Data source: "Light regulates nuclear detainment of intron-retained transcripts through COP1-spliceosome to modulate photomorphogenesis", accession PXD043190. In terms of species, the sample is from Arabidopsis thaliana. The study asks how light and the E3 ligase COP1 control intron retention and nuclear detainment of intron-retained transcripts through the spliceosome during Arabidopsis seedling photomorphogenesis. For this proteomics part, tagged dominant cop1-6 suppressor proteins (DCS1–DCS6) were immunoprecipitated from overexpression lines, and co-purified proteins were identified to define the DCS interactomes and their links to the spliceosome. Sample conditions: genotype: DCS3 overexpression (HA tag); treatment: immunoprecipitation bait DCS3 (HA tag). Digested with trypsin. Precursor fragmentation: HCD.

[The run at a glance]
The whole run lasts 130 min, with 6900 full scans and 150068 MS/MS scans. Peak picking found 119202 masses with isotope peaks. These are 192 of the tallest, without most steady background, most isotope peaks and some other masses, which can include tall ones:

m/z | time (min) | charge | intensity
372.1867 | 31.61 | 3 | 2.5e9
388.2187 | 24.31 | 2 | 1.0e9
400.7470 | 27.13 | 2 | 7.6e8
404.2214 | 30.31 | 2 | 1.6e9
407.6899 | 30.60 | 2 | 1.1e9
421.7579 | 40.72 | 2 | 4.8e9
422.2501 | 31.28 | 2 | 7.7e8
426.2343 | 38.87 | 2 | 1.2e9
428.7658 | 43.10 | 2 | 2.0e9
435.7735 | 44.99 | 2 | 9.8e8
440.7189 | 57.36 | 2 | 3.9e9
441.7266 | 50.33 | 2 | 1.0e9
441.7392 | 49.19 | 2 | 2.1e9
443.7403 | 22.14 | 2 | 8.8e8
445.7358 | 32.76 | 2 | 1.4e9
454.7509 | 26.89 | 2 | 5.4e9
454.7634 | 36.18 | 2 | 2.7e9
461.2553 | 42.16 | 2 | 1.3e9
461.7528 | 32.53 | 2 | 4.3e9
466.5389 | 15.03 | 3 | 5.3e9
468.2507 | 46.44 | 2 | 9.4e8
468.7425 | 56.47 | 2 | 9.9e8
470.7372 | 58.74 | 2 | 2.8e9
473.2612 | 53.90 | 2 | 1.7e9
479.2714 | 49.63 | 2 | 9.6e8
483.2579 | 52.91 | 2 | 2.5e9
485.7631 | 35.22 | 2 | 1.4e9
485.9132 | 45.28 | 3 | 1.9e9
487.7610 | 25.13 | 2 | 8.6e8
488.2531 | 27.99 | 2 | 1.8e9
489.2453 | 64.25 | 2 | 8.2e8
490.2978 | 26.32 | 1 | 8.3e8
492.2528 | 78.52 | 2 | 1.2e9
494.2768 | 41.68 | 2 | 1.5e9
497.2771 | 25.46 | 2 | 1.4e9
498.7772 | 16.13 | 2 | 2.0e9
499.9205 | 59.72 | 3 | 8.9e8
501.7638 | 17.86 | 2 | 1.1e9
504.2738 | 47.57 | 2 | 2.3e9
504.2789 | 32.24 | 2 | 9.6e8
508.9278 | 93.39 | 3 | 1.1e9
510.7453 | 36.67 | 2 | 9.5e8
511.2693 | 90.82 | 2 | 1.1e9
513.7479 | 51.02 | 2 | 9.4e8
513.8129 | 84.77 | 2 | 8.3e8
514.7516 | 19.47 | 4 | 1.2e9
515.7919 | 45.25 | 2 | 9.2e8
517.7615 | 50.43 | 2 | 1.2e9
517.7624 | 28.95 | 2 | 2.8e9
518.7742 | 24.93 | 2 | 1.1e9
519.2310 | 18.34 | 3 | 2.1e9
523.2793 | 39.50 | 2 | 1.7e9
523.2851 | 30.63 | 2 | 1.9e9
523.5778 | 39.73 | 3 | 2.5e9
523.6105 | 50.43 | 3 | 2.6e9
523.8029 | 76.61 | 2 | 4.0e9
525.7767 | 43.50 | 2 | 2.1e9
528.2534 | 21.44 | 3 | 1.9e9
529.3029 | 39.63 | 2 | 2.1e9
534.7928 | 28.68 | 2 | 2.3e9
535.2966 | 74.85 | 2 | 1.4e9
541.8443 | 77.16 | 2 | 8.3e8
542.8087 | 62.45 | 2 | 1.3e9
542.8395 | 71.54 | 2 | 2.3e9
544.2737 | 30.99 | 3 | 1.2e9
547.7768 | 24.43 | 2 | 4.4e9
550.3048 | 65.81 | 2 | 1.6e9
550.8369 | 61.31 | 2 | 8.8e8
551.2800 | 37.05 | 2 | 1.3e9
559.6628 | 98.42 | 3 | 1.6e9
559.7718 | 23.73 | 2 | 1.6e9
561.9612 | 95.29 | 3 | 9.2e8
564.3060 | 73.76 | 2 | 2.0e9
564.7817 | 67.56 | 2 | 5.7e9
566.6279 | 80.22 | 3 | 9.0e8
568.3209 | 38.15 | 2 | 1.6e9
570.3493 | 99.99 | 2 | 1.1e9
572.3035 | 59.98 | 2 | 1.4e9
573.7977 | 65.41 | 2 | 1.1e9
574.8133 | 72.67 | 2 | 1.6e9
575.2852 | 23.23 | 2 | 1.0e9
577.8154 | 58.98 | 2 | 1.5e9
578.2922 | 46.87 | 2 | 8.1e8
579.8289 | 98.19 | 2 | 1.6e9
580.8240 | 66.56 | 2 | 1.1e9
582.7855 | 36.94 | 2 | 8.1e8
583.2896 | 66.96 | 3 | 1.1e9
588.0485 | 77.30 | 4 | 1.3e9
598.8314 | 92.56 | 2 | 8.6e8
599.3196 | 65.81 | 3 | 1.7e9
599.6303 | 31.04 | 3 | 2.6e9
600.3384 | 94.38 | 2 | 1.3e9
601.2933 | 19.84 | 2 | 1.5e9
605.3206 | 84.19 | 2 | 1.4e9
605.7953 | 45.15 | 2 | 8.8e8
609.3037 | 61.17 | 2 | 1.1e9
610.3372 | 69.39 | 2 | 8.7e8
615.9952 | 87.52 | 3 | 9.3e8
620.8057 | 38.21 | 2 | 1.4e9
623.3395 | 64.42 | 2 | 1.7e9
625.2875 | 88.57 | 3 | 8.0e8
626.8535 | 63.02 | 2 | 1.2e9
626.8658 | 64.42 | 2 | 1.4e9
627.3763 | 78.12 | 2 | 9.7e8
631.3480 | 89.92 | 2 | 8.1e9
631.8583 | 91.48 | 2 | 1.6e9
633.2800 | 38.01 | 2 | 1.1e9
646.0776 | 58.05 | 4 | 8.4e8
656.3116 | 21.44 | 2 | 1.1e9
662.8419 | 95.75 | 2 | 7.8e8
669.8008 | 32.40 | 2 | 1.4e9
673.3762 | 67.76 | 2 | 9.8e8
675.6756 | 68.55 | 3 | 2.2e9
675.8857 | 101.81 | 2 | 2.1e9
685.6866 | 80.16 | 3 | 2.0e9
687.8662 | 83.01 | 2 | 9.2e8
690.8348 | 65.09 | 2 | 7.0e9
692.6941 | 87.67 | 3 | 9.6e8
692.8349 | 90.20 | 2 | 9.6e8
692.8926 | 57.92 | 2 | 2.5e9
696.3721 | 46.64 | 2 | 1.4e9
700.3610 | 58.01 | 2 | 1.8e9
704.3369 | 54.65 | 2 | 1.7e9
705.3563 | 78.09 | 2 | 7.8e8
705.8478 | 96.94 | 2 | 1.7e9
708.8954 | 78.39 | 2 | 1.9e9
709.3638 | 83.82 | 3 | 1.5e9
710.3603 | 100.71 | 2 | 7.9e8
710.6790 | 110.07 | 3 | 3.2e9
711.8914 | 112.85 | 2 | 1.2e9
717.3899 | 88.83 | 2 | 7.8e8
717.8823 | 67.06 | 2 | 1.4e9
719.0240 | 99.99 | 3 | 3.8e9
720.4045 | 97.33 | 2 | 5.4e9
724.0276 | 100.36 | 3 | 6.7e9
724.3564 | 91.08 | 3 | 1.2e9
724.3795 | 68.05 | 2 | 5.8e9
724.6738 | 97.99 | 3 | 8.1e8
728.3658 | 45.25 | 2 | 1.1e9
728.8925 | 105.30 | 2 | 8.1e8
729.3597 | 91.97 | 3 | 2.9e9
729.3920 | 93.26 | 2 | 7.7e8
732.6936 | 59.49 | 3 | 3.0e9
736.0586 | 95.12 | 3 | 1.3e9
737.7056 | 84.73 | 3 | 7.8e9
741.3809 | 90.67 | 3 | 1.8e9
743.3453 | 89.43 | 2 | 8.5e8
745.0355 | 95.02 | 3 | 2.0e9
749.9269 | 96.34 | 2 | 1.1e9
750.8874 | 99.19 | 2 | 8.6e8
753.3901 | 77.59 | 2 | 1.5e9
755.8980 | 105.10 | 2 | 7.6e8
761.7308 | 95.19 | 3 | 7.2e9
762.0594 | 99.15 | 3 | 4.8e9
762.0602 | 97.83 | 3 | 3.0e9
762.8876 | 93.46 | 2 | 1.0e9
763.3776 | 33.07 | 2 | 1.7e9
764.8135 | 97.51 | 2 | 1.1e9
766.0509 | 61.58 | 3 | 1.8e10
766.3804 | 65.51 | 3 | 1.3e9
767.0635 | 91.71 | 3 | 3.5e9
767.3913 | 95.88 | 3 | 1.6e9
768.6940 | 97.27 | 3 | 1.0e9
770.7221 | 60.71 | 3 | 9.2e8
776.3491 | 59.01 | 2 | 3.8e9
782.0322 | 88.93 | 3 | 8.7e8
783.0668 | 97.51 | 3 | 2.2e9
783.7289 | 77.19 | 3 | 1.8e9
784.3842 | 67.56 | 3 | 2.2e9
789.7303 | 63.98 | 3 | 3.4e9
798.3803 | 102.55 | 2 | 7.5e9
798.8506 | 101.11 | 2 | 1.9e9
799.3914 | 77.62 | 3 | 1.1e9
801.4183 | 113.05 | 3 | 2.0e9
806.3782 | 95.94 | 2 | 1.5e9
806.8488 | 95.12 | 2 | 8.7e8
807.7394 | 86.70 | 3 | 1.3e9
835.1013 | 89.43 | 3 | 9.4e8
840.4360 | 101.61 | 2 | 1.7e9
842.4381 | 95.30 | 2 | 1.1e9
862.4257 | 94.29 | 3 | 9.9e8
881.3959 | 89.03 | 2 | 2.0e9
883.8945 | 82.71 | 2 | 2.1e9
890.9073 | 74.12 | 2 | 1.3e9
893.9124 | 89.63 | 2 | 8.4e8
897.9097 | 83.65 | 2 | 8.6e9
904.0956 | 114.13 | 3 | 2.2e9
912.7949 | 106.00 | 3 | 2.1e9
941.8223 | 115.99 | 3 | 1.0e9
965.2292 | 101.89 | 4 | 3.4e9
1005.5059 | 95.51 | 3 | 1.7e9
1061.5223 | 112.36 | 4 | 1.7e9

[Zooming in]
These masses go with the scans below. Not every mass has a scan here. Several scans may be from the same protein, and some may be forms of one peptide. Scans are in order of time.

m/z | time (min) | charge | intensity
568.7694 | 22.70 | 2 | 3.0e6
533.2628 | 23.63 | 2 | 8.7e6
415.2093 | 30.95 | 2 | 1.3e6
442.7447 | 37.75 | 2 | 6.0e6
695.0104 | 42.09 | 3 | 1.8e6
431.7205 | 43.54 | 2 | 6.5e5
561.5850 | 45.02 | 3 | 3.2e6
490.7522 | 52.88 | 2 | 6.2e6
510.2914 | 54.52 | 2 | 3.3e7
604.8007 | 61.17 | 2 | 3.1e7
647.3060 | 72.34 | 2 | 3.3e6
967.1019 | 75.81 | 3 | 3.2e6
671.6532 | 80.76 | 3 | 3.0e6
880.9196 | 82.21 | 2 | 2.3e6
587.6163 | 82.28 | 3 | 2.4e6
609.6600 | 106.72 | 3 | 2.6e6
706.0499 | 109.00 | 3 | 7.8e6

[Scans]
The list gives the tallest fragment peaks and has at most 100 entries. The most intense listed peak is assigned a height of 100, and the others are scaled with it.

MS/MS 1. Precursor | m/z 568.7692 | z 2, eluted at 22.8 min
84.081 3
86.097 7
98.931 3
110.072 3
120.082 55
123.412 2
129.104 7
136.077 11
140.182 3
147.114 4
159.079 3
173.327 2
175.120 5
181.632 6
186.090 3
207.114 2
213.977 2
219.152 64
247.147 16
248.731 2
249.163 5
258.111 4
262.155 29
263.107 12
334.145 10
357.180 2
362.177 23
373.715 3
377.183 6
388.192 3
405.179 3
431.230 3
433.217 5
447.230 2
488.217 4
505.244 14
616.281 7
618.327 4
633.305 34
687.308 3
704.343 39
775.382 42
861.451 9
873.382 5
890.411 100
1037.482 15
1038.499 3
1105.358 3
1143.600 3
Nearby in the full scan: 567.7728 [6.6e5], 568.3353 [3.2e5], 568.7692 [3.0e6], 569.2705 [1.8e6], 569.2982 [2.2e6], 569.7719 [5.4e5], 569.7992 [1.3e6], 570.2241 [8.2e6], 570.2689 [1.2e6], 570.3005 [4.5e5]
Hits:
* VFDAAQQDSR, almost certain, 99%
Source protein: Serine/threonine-protein phosphatase PP-X isozyme 1 (PPX1, P48529)
Ions assigned:
- 890.411: y8
- 219.152: a2
- 120.082: imm F
- 775.382: y7
- 704.343: y6
- 633.305: y5
- 262.155: y2
- 362.177: b3
- 247.147: b2
- 1037.482: y9
- 505.244: y4
- 263.107: int(FD)
- 334.145: int(FDA)
- 616.281: y5-NH3
- 377.183: y3
- 175.120: y1
- 873.382: y8-NH3
- 433.217: b4
- 488.217: y4-NH3
- 258.111: int(DAA)
- 388.192: y7 2+

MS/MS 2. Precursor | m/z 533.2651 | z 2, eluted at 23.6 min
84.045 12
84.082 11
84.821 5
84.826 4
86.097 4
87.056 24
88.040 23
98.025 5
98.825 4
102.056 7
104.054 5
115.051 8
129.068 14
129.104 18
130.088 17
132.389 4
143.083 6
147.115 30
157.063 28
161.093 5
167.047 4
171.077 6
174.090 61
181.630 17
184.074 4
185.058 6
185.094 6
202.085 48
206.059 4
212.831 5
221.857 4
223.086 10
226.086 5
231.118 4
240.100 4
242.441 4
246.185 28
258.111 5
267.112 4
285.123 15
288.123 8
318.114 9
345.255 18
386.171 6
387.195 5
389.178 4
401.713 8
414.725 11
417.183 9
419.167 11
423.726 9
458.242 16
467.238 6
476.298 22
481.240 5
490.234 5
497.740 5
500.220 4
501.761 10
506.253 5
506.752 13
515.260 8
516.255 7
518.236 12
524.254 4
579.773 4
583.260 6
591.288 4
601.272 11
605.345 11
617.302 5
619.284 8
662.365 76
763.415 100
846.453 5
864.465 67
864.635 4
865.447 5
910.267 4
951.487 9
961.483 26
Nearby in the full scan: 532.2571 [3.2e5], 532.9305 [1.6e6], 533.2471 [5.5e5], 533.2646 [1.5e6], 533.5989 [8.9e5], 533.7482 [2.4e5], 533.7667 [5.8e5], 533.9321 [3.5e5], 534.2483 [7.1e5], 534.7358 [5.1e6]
Hits:
* NSTTGEMVVK, almost certain, 99%
Source protein: Eukaryotic peptide chain release factor subunit 1-2 (ERF1-2, Q9LPV8)
Ions assigned:
- 763.415: y7
- 662.365: y6
- 864.465: y8
- 174.090: a2
- 202.085: b2
- 147.115: y1
- 246.185: y2
- 87.056: a1
- 476.298: y4
- 129.104: y1-H2O
- 345.255: y3
- 130.088: y1-NH3
- 285.123: b3-H2O
- 84.045: imm E-H2O
- 605.345: y5
- 419.167: int(TGEM)
- 84.082: imm K-NH3
- 423.726: y8-H2O 2+
- 288.123: int(TGE)
- 102.056: imm E
- 185.058: b2-NH3
- 386.171: b4-H2O
- 104.054: imm M
- 846.453: y8-H2O
- 231.118: int(MV)
- 184.074: b2-H2O

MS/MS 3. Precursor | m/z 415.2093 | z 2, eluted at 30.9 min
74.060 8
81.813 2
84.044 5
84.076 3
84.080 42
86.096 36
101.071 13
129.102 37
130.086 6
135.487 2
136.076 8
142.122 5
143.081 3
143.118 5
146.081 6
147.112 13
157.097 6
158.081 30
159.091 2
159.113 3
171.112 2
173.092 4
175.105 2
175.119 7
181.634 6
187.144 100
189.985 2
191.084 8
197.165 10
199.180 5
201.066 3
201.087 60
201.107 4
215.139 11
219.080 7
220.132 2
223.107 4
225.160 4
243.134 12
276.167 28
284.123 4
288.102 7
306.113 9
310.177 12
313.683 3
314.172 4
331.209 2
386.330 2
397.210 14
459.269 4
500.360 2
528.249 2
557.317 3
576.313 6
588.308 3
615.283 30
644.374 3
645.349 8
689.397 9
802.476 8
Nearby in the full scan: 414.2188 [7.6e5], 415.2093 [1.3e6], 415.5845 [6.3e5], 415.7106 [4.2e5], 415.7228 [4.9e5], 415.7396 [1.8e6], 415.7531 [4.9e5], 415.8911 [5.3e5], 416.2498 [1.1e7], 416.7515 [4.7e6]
Hits:
* TISMSYK, more likely than not, 80%
Source protein: Pyruvate kinase (At5g63680, Q0WN17), if the peptide is right
Ions assigned:
- 187.144: a2
- 84.080: imm K-NH3
- 129.102: y1-H2O
- 86.096: imm L/I
- 615.283: y5
- 397.210: y3
- 147.112: y1
- 310.177: y2
- 215.139: b2
- 306.113: int(SMS)
- 136.076: imm Y
- 74.060: a1
- 288.102: int(SMS-H2O)
- 130.086: y1-NH3
- 528.249: y4

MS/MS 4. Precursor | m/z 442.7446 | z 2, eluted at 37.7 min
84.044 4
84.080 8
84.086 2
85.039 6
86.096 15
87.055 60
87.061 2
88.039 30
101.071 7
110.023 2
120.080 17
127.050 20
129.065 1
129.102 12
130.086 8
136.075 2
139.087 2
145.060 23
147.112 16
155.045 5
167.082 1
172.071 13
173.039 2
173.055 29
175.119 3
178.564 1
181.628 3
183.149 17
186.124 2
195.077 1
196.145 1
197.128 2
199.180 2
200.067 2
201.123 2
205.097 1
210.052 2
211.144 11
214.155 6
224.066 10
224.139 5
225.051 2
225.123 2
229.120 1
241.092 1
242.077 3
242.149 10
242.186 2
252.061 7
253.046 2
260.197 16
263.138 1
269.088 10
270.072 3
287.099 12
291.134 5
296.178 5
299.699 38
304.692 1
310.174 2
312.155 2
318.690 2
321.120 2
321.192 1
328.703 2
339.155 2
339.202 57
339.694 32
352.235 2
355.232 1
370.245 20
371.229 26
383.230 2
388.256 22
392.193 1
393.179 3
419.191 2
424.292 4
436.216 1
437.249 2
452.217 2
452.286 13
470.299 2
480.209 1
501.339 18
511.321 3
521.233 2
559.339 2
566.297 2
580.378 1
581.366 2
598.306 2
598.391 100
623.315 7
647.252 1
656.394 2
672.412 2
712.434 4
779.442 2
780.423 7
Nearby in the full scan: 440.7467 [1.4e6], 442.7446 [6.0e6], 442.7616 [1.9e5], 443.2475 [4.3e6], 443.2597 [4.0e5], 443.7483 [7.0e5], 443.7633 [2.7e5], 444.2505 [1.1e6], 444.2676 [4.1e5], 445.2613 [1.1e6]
Hits:
* DGNPIQLK, almost certain, 99%
Source protein: Pyruvate kinase (At5g63680, Q0WN17)
Ions assigned:
- 598.391: y5
- 87.055: imm N
- 339.202: int(PIQ)
- 299.699: y5 2+
- 88.039: a1
- 173.055: b2
- 371.229: y3-NH3
- 145.060: a2
- 388.256: y3
- 370.245: y3-H2O
- 501.339: y4
- 183.149: int(PI-CO)
- 260.197: y2
- 147.112: y1
- 86.096: imm L/I
- 452.286: int(PIQL)
- 172.071: int(GN)
- 287.099: b3
- 129.102: y1-H2O
- 211.144: int(PI)
- 242.149: int(IQ)
- 269.088: b3-H2O
- 84.080: imm K-NH3
- 130.086: y1-NH3
- 101.071: imm Q
- 214.155: int(IQ-CO)
- 155.045: b2-H2O
- 84.044: imm Q-NH3
- 712.434: y6
- 270.072: b3-NH3
- 242.186: y2-H2O
- 581.366: y5-NH3
- 355.232: int(IQL)
- 480.209: b5-NH3

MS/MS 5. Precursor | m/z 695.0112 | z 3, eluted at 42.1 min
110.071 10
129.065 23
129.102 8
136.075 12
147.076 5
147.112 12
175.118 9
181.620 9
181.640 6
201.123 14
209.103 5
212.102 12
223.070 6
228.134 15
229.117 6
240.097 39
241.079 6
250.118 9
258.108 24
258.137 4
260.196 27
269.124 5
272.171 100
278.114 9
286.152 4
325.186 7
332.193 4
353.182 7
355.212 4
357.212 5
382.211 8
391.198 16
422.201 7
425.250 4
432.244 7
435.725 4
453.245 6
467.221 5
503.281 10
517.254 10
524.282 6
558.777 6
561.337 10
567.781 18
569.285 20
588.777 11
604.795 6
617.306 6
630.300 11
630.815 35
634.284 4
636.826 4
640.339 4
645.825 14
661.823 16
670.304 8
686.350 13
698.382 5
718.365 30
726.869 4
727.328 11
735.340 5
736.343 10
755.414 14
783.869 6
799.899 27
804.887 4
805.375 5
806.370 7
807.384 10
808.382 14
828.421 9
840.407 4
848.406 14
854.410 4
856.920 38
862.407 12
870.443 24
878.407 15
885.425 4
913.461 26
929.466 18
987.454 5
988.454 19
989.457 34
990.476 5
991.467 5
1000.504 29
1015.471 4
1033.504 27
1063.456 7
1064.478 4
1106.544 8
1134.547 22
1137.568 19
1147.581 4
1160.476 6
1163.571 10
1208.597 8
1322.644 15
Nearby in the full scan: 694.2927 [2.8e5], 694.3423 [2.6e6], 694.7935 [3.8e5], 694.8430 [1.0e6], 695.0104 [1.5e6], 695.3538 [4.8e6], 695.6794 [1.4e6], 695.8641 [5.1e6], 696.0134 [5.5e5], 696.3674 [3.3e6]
Hits:
* EQINYINAHATSTHAGDIK, almost certain, 99%
Source protein: 3-oxoacyl-[acyl-carrier-protein] synthase II, chloroplastic (KAS2, Q9C9P4)
Ions assigned:
- 240.097: b2-H2O
- 856.920: y16 2+
- 718.365: y14 2+
- 1000.504: y10
- 799.899: y15 2+
- 260.196: y2
- 913.461: y17 2+
- 258.108: b2
- 569.285: y11 2+
- 1137.568: y11
- 929.466: y9
- 391.198: int(INY)
- 661.823: y13 2+
- 1322.644: y13
- 848.406: y16-NH3 2+
- 136.075: imm Y
- 147.112: y1
- 110.071: imm H
- 503.281: y5
- 828.421: y8
- 129.102: y1-H2O
- 1208.597: y12
- 353.182: b3-H2O
- 432.244: y4
- 241.079: b2-NH3
- 357.212: y3-H2O
- 467.221: b4-H2O
- 640.339: y6

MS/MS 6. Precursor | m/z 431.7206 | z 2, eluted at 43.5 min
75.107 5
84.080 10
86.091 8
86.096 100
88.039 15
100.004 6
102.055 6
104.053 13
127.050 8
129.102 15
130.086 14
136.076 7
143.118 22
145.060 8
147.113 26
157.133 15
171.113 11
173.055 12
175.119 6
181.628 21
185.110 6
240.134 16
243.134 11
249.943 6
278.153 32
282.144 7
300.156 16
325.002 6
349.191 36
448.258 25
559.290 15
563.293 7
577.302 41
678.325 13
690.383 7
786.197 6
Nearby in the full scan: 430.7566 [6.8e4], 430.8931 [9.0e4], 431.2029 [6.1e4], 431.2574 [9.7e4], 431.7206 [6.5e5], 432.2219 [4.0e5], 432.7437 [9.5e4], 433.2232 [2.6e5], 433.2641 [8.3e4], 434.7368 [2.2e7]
Hits:
* DGLEVAMK, almost certain, 99%
Source protein: Protein ABC transporter 1, mitochondrial (ABC1, Q9SBB2)
Ions assigned:
- 86.096: imm L/I
- 577.302: y5
- 349.191: y3
- 278.153: y2
- 147.113: y1
- 448.258: y4
- 143.118: int(GL-CO)
- 300.156: int(GLE)
- 88.039: a1
- 559.290: y5-H2O
- 129.102: y1-H2O
- 130.086: y1-NH3
- 104.053: imm M
- 173.055: b2
- 171.113: int(GL)
- 243.134: int(LE)
- 84.080: imm K-NH3
- 145.060: a2
- 690.383: y6
- 282.144: int(GLE-H2O)
- 102.055: imm E

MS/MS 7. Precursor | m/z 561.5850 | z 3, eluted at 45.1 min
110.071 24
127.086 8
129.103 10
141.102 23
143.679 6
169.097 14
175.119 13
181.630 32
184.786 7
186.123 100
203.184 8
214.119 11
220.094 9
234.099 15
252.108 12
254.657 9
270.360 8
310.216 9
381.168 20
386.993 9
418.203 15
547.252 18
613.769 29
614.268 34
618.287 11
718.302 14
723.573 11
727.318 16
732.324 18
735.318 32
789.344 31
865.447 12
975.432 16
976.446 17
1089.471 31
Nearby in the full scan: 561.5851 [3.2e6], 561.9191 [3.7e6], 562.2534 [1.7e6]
Hits:
* NVGWHNWGNAENER, almost certain, 99%
Source protein: Pectinesterase 31 (PME31, Q9LVQ0)
Ions assigned:
- 186.123: a2
- 614.268: y10 2+ M+1
- 735.318: y12 2+
- 1089.471: y9
- 789.344: y7
- 613.769: y10 2+
- 110.071: imm H
- 381.168: int(GWH)
- 547.252: y4
- 732.324: y6
- 975.432: y8
- 418.203: y3
- 175.119: y1
- 252.108: int(HN)
- 618.287: y5
- 214.119: b2

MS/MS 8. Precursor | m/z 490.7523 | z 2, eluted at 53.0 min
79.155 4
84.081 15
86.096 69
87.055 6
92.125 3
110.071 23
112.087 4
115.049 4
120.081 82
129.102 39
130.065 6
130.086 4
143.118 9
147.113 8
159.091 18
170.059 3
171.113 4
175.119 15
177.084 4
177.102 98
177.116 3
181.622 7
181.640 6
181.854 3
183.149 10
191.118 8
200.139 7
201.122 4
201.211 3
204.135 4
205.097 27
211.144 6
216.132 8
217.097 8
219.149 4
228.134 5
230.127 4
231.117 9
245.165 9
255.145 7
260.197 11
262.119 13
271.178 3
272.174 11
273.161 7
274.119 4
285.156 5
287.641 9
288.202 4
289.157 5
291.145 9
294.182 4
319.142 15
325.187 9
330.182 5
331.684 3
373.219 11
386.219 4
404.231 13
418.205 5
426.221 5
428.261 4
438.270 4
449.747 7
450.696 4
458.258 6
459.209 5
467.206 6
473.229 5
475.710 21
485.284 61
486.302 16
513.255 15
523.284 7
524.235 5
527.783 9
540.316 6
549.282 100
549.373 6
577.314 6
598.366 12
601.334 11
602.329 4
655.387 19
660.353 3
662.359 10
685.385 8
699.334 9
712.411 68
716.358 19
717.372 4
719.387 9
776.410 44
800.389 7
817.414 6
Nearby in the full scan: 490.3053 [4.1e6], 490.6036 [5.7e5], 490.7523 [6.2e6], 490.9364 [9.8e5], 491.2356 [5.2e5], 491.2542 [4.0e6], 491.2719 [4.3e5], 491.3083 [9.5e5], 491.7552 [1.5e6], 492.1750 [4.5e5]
Hits:
* GFGGIGGM[+15.9949]LR, almost certain, 98%
Source protein: Eukaryotic peptide chain release factor subunit 1-2 (ERF1-2, Q9LPV8)
Ions assigned:
- 549.282: y5
- 177.102: a2
- 120.081: imm F
- 86.096: imm L/I
- 712.411: y8-CH4SO
- 485.284: y5-CH4SO
- 776.410: y8
- 205.097: b2
- 655.387: y7-CH4SO
- 319.142: b4
- 175.119: y1
- 262.119: b3
- 598.366: y6-CH4SO
- 662.359: y6
- 143.118: int(GI-CO)
- 719.387: y7
- 291.145: a4
- 87.055: int(GG-CO)
- 228.134: int(GGI)
- 285.156: int(GGIG)
- 115.049: int(GG)
- 288.202: y2
- 428.261: y4-CH4SO
- 171.113: int(GI)
- 112.087: imm R-NH3
- 331.684: y6 2+
- 271.178: y2-NH3

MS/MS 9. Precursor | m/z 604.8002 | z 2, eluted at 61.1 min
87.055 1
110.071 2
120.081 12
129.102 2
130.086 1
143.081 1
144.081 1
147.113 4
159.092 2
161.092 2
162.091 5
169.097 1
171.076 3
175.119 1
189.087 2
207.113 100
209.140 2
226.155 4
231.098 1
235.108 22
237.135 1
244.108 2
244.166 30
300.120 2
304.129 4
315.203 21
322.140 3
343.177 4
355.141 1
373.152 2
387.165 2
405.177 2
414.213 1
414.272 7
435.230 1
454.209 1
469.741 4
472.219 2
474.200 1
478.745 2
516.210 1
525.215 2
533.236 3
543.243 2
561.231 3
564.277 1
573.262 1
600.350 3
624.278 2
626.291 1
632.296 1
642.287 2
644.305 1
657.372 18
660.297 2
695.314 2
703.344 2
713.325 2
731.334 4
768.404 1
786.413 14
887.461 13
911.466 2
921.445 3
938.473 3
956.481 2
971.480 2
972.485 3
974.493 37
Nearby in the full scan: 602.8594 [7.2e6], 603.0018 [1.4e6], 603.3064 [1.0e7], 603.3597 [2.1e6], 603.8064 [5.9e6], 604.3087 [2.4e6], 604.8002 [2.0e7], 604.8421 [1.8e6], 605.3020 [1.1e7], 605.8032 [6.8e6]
Hits:
* SFSTEGWVAPK, almost certain, 99%
Source protein: 3-oxoacyl-[acyl-carrier-protein] synthase II, chloroplastic (KAS2, Q9C9P4)
Ions assigned:
- 207.113: a2
- 974.493: y9
- 244.166: y2
- 235.108: b2
- 315.203: y3
- 657.372: y6
- 786.413: y7
- 887.461: y8
- 120.081: imm F
- 414.272: y4
- 147.113: y1
- 226.155: y2-H2O
- 304.129: b3-H2O
- 343.177: int(GWV)
- 322.140: b3
- 171.076: int(ST-H2O)
- 600.350: y5
- 244.108: int(GW)
- 129.102: y1-H2O
- 478.745: y9-H2O 2+
- 373.152: int(EGW)
- 956.481: y9-H2O
- 189.087: int(ST)
- 472.219: int(EGWV)
- 405.177: b4-H2O
- 161.092: int(ST-CO)
- 159.092: imm W
- 231.098: int(TE)
- 414.213: int(GWVA)
- 768.404: y7-H2O
- 474.200: int(TEGW)
- 130.086: y1-NH3
- 169.097: int(AP)
- 435.230: y8-H2O 2+
- 355.141: int(EGW-H2O)

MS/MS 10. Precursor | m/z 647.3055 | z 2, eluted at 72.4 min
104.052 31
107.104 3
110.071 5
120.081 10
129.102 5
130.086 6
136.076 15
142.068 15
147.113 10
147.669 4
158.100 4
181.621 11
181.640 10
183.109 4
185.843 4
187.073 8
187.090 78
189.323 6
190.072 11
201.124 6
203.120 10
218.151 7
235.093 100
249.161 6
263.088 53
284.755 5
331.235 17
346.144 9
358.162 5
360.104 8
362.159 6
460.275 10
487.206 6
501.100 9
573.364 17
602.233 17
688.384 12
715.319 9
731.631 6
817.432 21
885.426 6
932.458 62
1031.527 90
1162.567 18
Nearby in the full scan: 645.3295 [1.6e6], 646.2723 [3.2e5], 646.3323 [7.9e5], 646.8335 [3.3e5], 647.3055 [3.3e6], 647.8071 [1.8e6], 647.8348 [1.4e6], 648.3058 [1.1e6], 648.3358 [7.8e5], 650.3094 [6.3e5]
Hits:
* MMVDEDLELAK, almost certain, 99%
Source protein: GDP-mannose 4,6 dehydratase 2 (MUR1, P93031) (or a close relative)
Ions assigned:
- 235.093: a2
- 1031.527: y9
- 932.458: y8
- 263.088: b2
- 104.052: imm M
- 817.432: y7
- 1162.567: y10
- 573.364: y5
- 331.235: y3
- 688.384: y6
- 460.275: y4
- 147.113: y1
- 346.144: int(MVD)
- 360.104: int(DED)
- 218.151: y2
- 201.124: y2-NH3
- 130.086: y1-NH3
- 362.159: b3
- 487.206: int(EDLE)
- 358.162: int(EDL)
- 129.102: y1-H2O

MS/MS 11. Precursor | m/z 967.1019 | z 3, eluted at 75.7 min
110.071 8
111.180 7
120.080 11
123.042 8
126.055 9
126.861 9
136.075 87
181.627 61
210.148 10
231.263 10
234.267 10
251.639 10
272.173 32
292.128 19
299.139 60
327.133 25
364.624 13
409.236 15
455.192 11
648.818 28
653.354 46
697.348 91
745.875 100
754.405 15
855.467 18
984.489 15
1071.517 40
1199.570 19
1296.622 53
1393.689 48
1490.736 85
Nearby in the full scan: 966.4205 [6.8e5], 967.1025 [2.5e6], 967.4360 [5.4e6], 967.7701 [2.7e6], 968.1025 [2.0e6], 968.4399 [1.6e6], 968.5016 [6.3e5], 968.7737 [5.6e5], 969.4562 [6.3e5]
Hits:
* YYQAGSSEMFGSTPPPQSETTPFHPR, highly likely, 90%
Source protein: GDP-mannose 4,6 dehydratase 2 (MUR1, P93031) (or a close relative)
Ions assigned:
- 745.875: y13 2+
- 697.348: y12 2+
- 136.075: imm Y
- 1490.736: y13
- 299.139: a2
- 1296.622: y11
- 1393.689: y12
- 653.354: y5
- 1071.517: y9
- 272.173: y2
- 648.818: y11 2+
- 327.133: b2
- 292.128: int(YQ)
- 1199.570: y10
- 754.405: y6
- 409.236: y3
- 984.489: y8
- 455.192: b3
- 120.080: imm F
- 110.071: imm H

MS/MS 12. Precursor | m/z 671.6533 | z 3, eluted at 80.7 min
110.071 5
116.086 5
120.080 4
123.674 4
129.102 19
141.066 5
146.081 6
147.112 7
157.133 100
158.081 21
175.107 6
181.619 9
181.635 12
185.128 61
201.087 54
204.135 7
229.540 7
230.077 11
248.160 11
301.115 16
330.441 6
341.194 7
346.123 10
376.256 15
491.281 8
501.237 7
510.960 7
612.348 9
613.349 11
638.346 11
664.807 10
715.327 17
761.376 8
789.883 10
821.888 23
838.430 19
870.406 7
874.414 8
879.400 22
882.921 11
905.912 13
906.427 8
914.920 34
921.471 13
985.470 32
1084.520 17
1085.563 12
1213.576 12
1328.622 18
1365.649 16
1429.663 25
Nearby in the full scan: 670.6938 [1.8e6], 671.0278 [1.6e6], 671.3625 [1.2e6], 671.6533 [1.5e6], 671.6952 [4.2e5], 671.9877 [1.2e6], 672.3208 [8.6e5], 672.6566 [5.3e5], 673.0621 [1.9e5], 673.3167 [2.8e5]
Hits:
* ALADGGVTDEVM[+15.9949]AEFDKTK, almost certain, 99%
Source protein: 3-oxoacyl-[acyl-carrier-protein] synthase II, chloroplastic (KAS2, Q9C9P4)
Ions assigned:
- 157.133: a2
- 185.128: b2
- 201.087: int(AE)
- 914.920: y17 2+
- 985.470: y8
- 1429.663: y12
- 821.888: y15 2+
- 879.400: y16 2+
- 838.430: y7
- 129.102: y1-H2O
- 1328.622: y11
- 715.327: y12 2+
- 1084.520: y9
- 301.115: int(ADGG)
- 1365.649: y12-CH4SO
- 376.256: y3
- 905.912: y17-H2O 2+
- 921.471: y8-CH4SO
- 1213.576: y10
- 882.921: y17-CH4SO 2+
- 248.160: y2
- 230.077: int(DGG)
- 638.346: y5
- 789.883: y15-CH4SO 2+
- 346.123: int(TDE)
- 664.807: y11 2+
- 491.281: y4
- 147.112: y1
- 870.406: y16-H2O 2+
- 120.080: imm F

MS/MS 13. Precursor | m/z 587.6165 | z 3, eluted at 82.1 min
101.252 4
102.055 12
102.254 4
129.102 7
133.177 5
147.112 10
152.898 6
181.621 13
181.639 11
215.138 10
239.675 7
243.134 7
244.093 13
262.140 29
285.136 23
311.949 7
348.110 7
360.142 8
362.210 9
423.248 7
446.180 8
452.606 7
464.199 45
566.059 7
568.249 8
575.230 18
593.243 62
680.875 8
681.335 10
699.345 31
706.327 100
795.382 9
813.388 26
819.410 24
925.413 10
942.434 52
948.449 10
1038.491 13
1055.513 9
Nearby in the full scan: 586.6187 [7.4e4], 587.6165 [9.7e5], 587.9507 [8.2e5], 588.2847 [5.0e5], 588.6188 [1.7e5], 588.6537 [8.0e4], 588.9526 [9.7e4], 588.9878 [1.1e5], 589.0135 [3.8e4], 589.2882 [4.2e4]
Hits:
* FHTEALNELLESDDK, almost certain, 99%
Source protein: Eukaryotic peptide chain release factor subunit 1-2 (ERF1-2, Q9LPV8) (or a close relative)
Ions assigned:
- 706.327: y6
- 593.243: y5
- 942.434: b8
- 464.199: y4
- 699.345: b6
- 262.140: y2
- 813.388: b7
- 819.410: y7
- 285.136: b2
- 575.230: y5-H2O
- 244.093: int(NE)
- 1038.491: b9-NH3
- 102.055: imm E
- 147.112: y1
- 925.413: b8-NH3
- 948.449: y8
- 215.138: int(EL-CO)
- 681.335: b6-H2O
- 795.382: b7-H2O
- 1055.513: b9
- 568.249: b5-H2O
- 360.142: y3-NH3
- 243.134: int(EL)
- 129.102: y1-H2O

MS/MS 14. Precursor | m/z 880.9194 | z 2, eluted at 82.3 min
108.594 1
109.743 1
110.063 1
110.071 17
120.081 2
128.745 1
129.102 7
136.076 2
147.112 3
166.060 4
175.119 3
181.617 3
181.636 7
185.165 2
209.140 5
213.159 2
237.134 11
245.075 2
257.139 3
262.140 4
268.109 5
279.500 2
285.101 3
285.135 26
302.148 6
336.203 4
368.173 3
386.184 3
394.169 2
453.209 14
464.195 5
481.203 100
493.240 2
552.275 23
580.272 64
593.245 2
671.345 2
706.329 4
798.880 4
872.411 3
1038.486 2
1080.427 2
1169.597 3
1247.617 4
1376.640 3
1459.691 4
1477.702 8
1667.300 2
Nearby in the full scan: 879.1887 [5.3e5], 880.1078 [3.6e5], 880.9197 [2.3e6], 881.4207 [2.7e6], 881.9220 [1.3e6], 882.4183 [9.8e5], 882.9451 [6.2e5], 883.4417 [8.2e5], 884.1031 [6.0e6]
The same neutral mass as scan 13, at another charge and at about the same time. Recurring here: that scan's b2, y1, y2, y4, y5 and y6.
Hits:
* FHTEALNELLESDDK, almost certain, 99%
Source protein: Eukaryotic peptide chain release factor subunit 1-2 (ERF1-2, Q9LPV8) (or a close relative)
Ions assigned:
- 285.135: b2
- 110.071: imm H
- 129.102: y1-H2O
- 464.195: y4
- 706.329: y6
- 262.140: y2
- 798.880: y14-NH3 2+
- 1459.691: y13-NH3
- 872.411: precursor-NH3 2+
- 257.139: a2
- 147.112: y1
- 368.173: b3-H2O
- 386.184: b3
- 1038.486: b9-NH3
- 593.245: y5
- 120.081: imm F

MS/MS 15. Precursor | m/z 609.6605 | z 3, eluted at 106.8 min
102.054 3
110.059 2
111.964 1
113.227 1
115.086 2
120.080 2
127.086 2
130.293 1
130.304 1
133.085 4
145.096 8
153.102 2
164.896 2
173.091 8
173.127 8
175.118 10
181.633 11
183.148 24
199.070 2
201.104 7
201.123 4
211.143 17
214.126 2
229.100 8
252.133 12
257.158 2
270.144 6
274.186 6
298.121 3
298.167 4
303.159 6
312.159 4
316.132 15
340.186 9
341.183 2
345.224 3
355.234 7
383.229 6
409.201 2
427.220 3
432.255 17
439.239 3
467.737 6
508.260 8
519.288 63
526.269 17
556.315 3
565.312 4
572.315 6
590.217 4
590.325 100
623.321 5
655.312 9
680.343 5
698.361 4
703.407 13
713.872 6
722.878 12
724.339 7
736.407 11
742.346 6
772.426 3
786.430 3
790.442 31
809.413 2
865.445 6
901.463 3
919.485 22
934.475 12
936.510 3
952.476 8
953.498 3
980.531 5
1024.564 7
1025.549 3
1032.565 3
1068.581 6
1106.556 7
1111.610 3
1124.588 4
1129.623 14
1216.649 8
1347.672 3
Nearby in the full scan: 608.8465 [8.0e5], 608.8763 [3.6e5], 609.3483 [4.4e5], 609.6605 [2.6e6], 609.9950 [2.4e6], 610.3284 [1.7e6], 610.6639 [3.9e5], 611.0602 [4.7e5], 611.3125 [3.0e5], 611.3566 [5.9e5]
Hits:
* ATPLPMSPLESLASSAVR, almost certain, 99%
Source protein: a variant or close relative of Pyruvate kinase (At5g63680, Q0WN17)
Ions assigned:
- 590.325: y6
- 519.288: y5
- 790.442: y8
- 183.148: int(PL-CO)
- 919.485: y9
- 526.269: int(PLPMS)
- 432.255: y4
- 211.143: int(PL)
- 316.132: int(PMS)
- 1129.623: y11
- 703.407: y7
- 722.878: y14 2+
- 252.133: b3-H2O
- 175.118: y1
- 340.186: int(PLE)
- 655.312: int(PMSPLE)
- 1216.649: y12
- 145.096: a2
- 229.100: int(PM)
- 173.127: int(SL-CO)
- 173.091: b2
- 1106.556: b11-H2O
- 355.234: a4
- 201.104: int(PM-CO)
- 383.229: b4
- 270.144: b3
- 713.872: y14-H2O 2+
- 572.315: y6-H2O
- 274.186: y2
- 623.321: int(PLPMSP)
- 680.343: b7-H2O
- 201.123: int(SL)
- 565.312: y11 2+
- 698.361: b7
- 298.121: int(PMS-H2O)
- 901.463: y9-H2O
- 427.220: int(SPLE)
- 102.054: imm E
- 772.426: y8-H2O
- 345.224: y3
- 439.239: int(PLPM)
- 1111.610: y11-H2O
- 1032.565: y10
- 257.158: y2-NH3

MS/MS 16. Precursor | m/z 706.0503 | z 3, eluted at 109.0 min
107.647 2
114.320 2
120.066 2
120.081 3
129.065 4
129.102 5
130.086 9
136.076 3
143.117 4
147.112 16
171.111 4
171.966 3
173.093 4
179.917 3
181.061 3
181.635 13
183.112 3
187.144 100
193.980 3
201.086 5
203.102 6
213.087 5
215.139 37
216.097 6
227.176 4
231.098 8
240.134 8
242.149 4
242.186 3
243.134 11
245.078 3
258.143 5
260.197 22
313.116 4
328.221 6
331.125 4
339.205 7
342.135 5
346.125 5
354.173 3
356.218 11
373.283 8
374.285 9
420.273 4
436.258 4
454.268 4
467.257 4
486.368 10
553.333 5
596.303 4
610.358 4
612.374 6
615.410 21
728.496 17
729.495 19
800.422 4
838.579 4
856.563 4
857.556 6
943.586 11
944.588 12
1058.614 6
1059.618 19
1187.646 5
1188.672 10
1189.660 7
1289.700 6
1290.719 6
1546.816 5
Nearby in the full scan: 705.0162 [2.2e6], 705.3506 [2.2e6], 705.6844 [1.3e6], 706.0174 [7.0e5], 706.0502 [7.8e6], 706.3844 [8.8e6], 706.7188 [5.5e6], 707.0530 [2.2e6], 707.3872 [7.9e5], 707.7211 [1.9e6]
Hits:
* TILGSVGAETEDSQIELLLK, almost certain, 99%
Source protein: Large ribosomal subunit protein P2y (RPP2B, Q9SLF7)
Ions assigned:
- 187.144: y3 2+
- 215.139: b2
- 260.197: y2
- 615.410: y5
- 728.496: y6
- 147.112: y1
- 944.588: y8 M+1
- 356.218: int(IEL)
- 243.134: int(IE)
- 943.586: y8
- 486.368: y4
- 130.086: y1-NH3
- 231.098: int(ET)
- 373.283: y3
- 216.097: int(SQ)
- 1058.614: y9
- 328.221: b3
- 203.102: int(ET-CO)
- 1187.646: y10
- 553.333: b6-H2O
- 201.086: int(AE)
- 213.087: int(ET-H2O)
- 129.102: y1-H2O
- 346.125: int(TED)
- 173.093: int(AE-CO)
- 856.563: y7
- 331.125: int(DSQ)
- 242.149: int(QI)
- 420.273: y7-NH3 2+
- 129.065: int(GA)
- 454.268: b5-H2O
- 227.176: int(IL)
- 610.358: b7-H2O
- 313.116: int(DSQ-H2O)
- 245.078: int(ED)
- 242.186: y2-H2O

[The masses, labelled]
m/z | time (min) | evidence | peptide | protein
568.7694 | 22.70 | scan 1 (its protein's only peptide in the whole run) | VFDAAQQDSR | PPX1 (rests on one peptide)
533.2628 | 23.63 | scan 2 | NSTTGEMVVK | ERF1-2
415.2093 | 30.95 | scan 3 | TISMSYK (uncertain) | Pyruvate kinase (Q0WN17), if the peptide is right
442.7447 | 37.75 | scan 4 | DGNPIQLK | Pyruvate kinase (Q0WN17)
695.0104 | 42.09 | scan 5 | EQINYINAHATSTHAGDIK | KAS2
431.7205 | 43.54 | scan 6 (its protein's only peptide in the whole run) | DGLEVAMK | ABC1 (rests on one peptide)
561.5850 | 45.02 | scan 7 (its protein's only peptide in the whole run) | NVGWHNWGNAENER | PME31 (rests on one peptide)
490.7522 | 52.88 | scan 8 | GFGGIGGM[+15.9949]LR | ERF1-2
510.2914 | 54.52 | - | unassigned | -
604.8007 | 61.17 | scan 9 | SFSTEGWVAPK | KAS2
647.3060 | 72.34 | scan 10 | MMVDEDLELAK | MUR1 (or a close relative)
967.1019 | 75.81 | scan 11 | YYQAGSSEMFGSTPPPQSETTPFHPR | MUR1 (or a close relative)
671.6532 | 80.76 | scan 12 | ALADGGVTDEVM[+15.9949]AEFDKTK | KAS2
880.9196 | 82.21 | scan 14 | FHTEALNELLESDDK | ERF1-2 (or a close relative)
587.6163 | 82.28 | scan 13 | FHTEALNELLESDDK | ERF1-2 (or a close relative)
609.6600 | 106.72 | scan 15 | ATPLPMSPLESLASSAVR | a variant or close relative of Pyruvate kinase (Q0WN17)
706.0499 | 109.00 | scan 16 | TILGSVGAETEDSQIELLLK | RPP2B

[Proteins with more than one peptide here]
- Scans 2, 8, 13 and 14: 3 peptides of Eukaryotic peptide chain release factor subunit 1-2 (ERF1-2, Q9LPV8). These scans cover residues 128-142, 334-343 and 404-413 of its 434 residues. 1 of the peptides could also come from a close relative.
- Scans 4 and 15: 2 peptides of Pyruvate kinase (At5g63680, Q0WN17) or of its close relatives. Scan 3 may belong here too.
- Scans 5, 9 and 12: 3 peptides of 3-oxoacyl-[acyl-carrier-protein] synthase II, chloroplastic (KAS2, Q9C9P4). These scans cover residues 182-192, 211-229 and 424-442 of its 541 residues.
- Scans 10 and 11: 2 peptides of GDP-mannose 4,6 dehydratase 2 (MUR1, P93031). These scans cover residues 157-182 and 346-356 of its 373 residues. Each could also come from a close relative.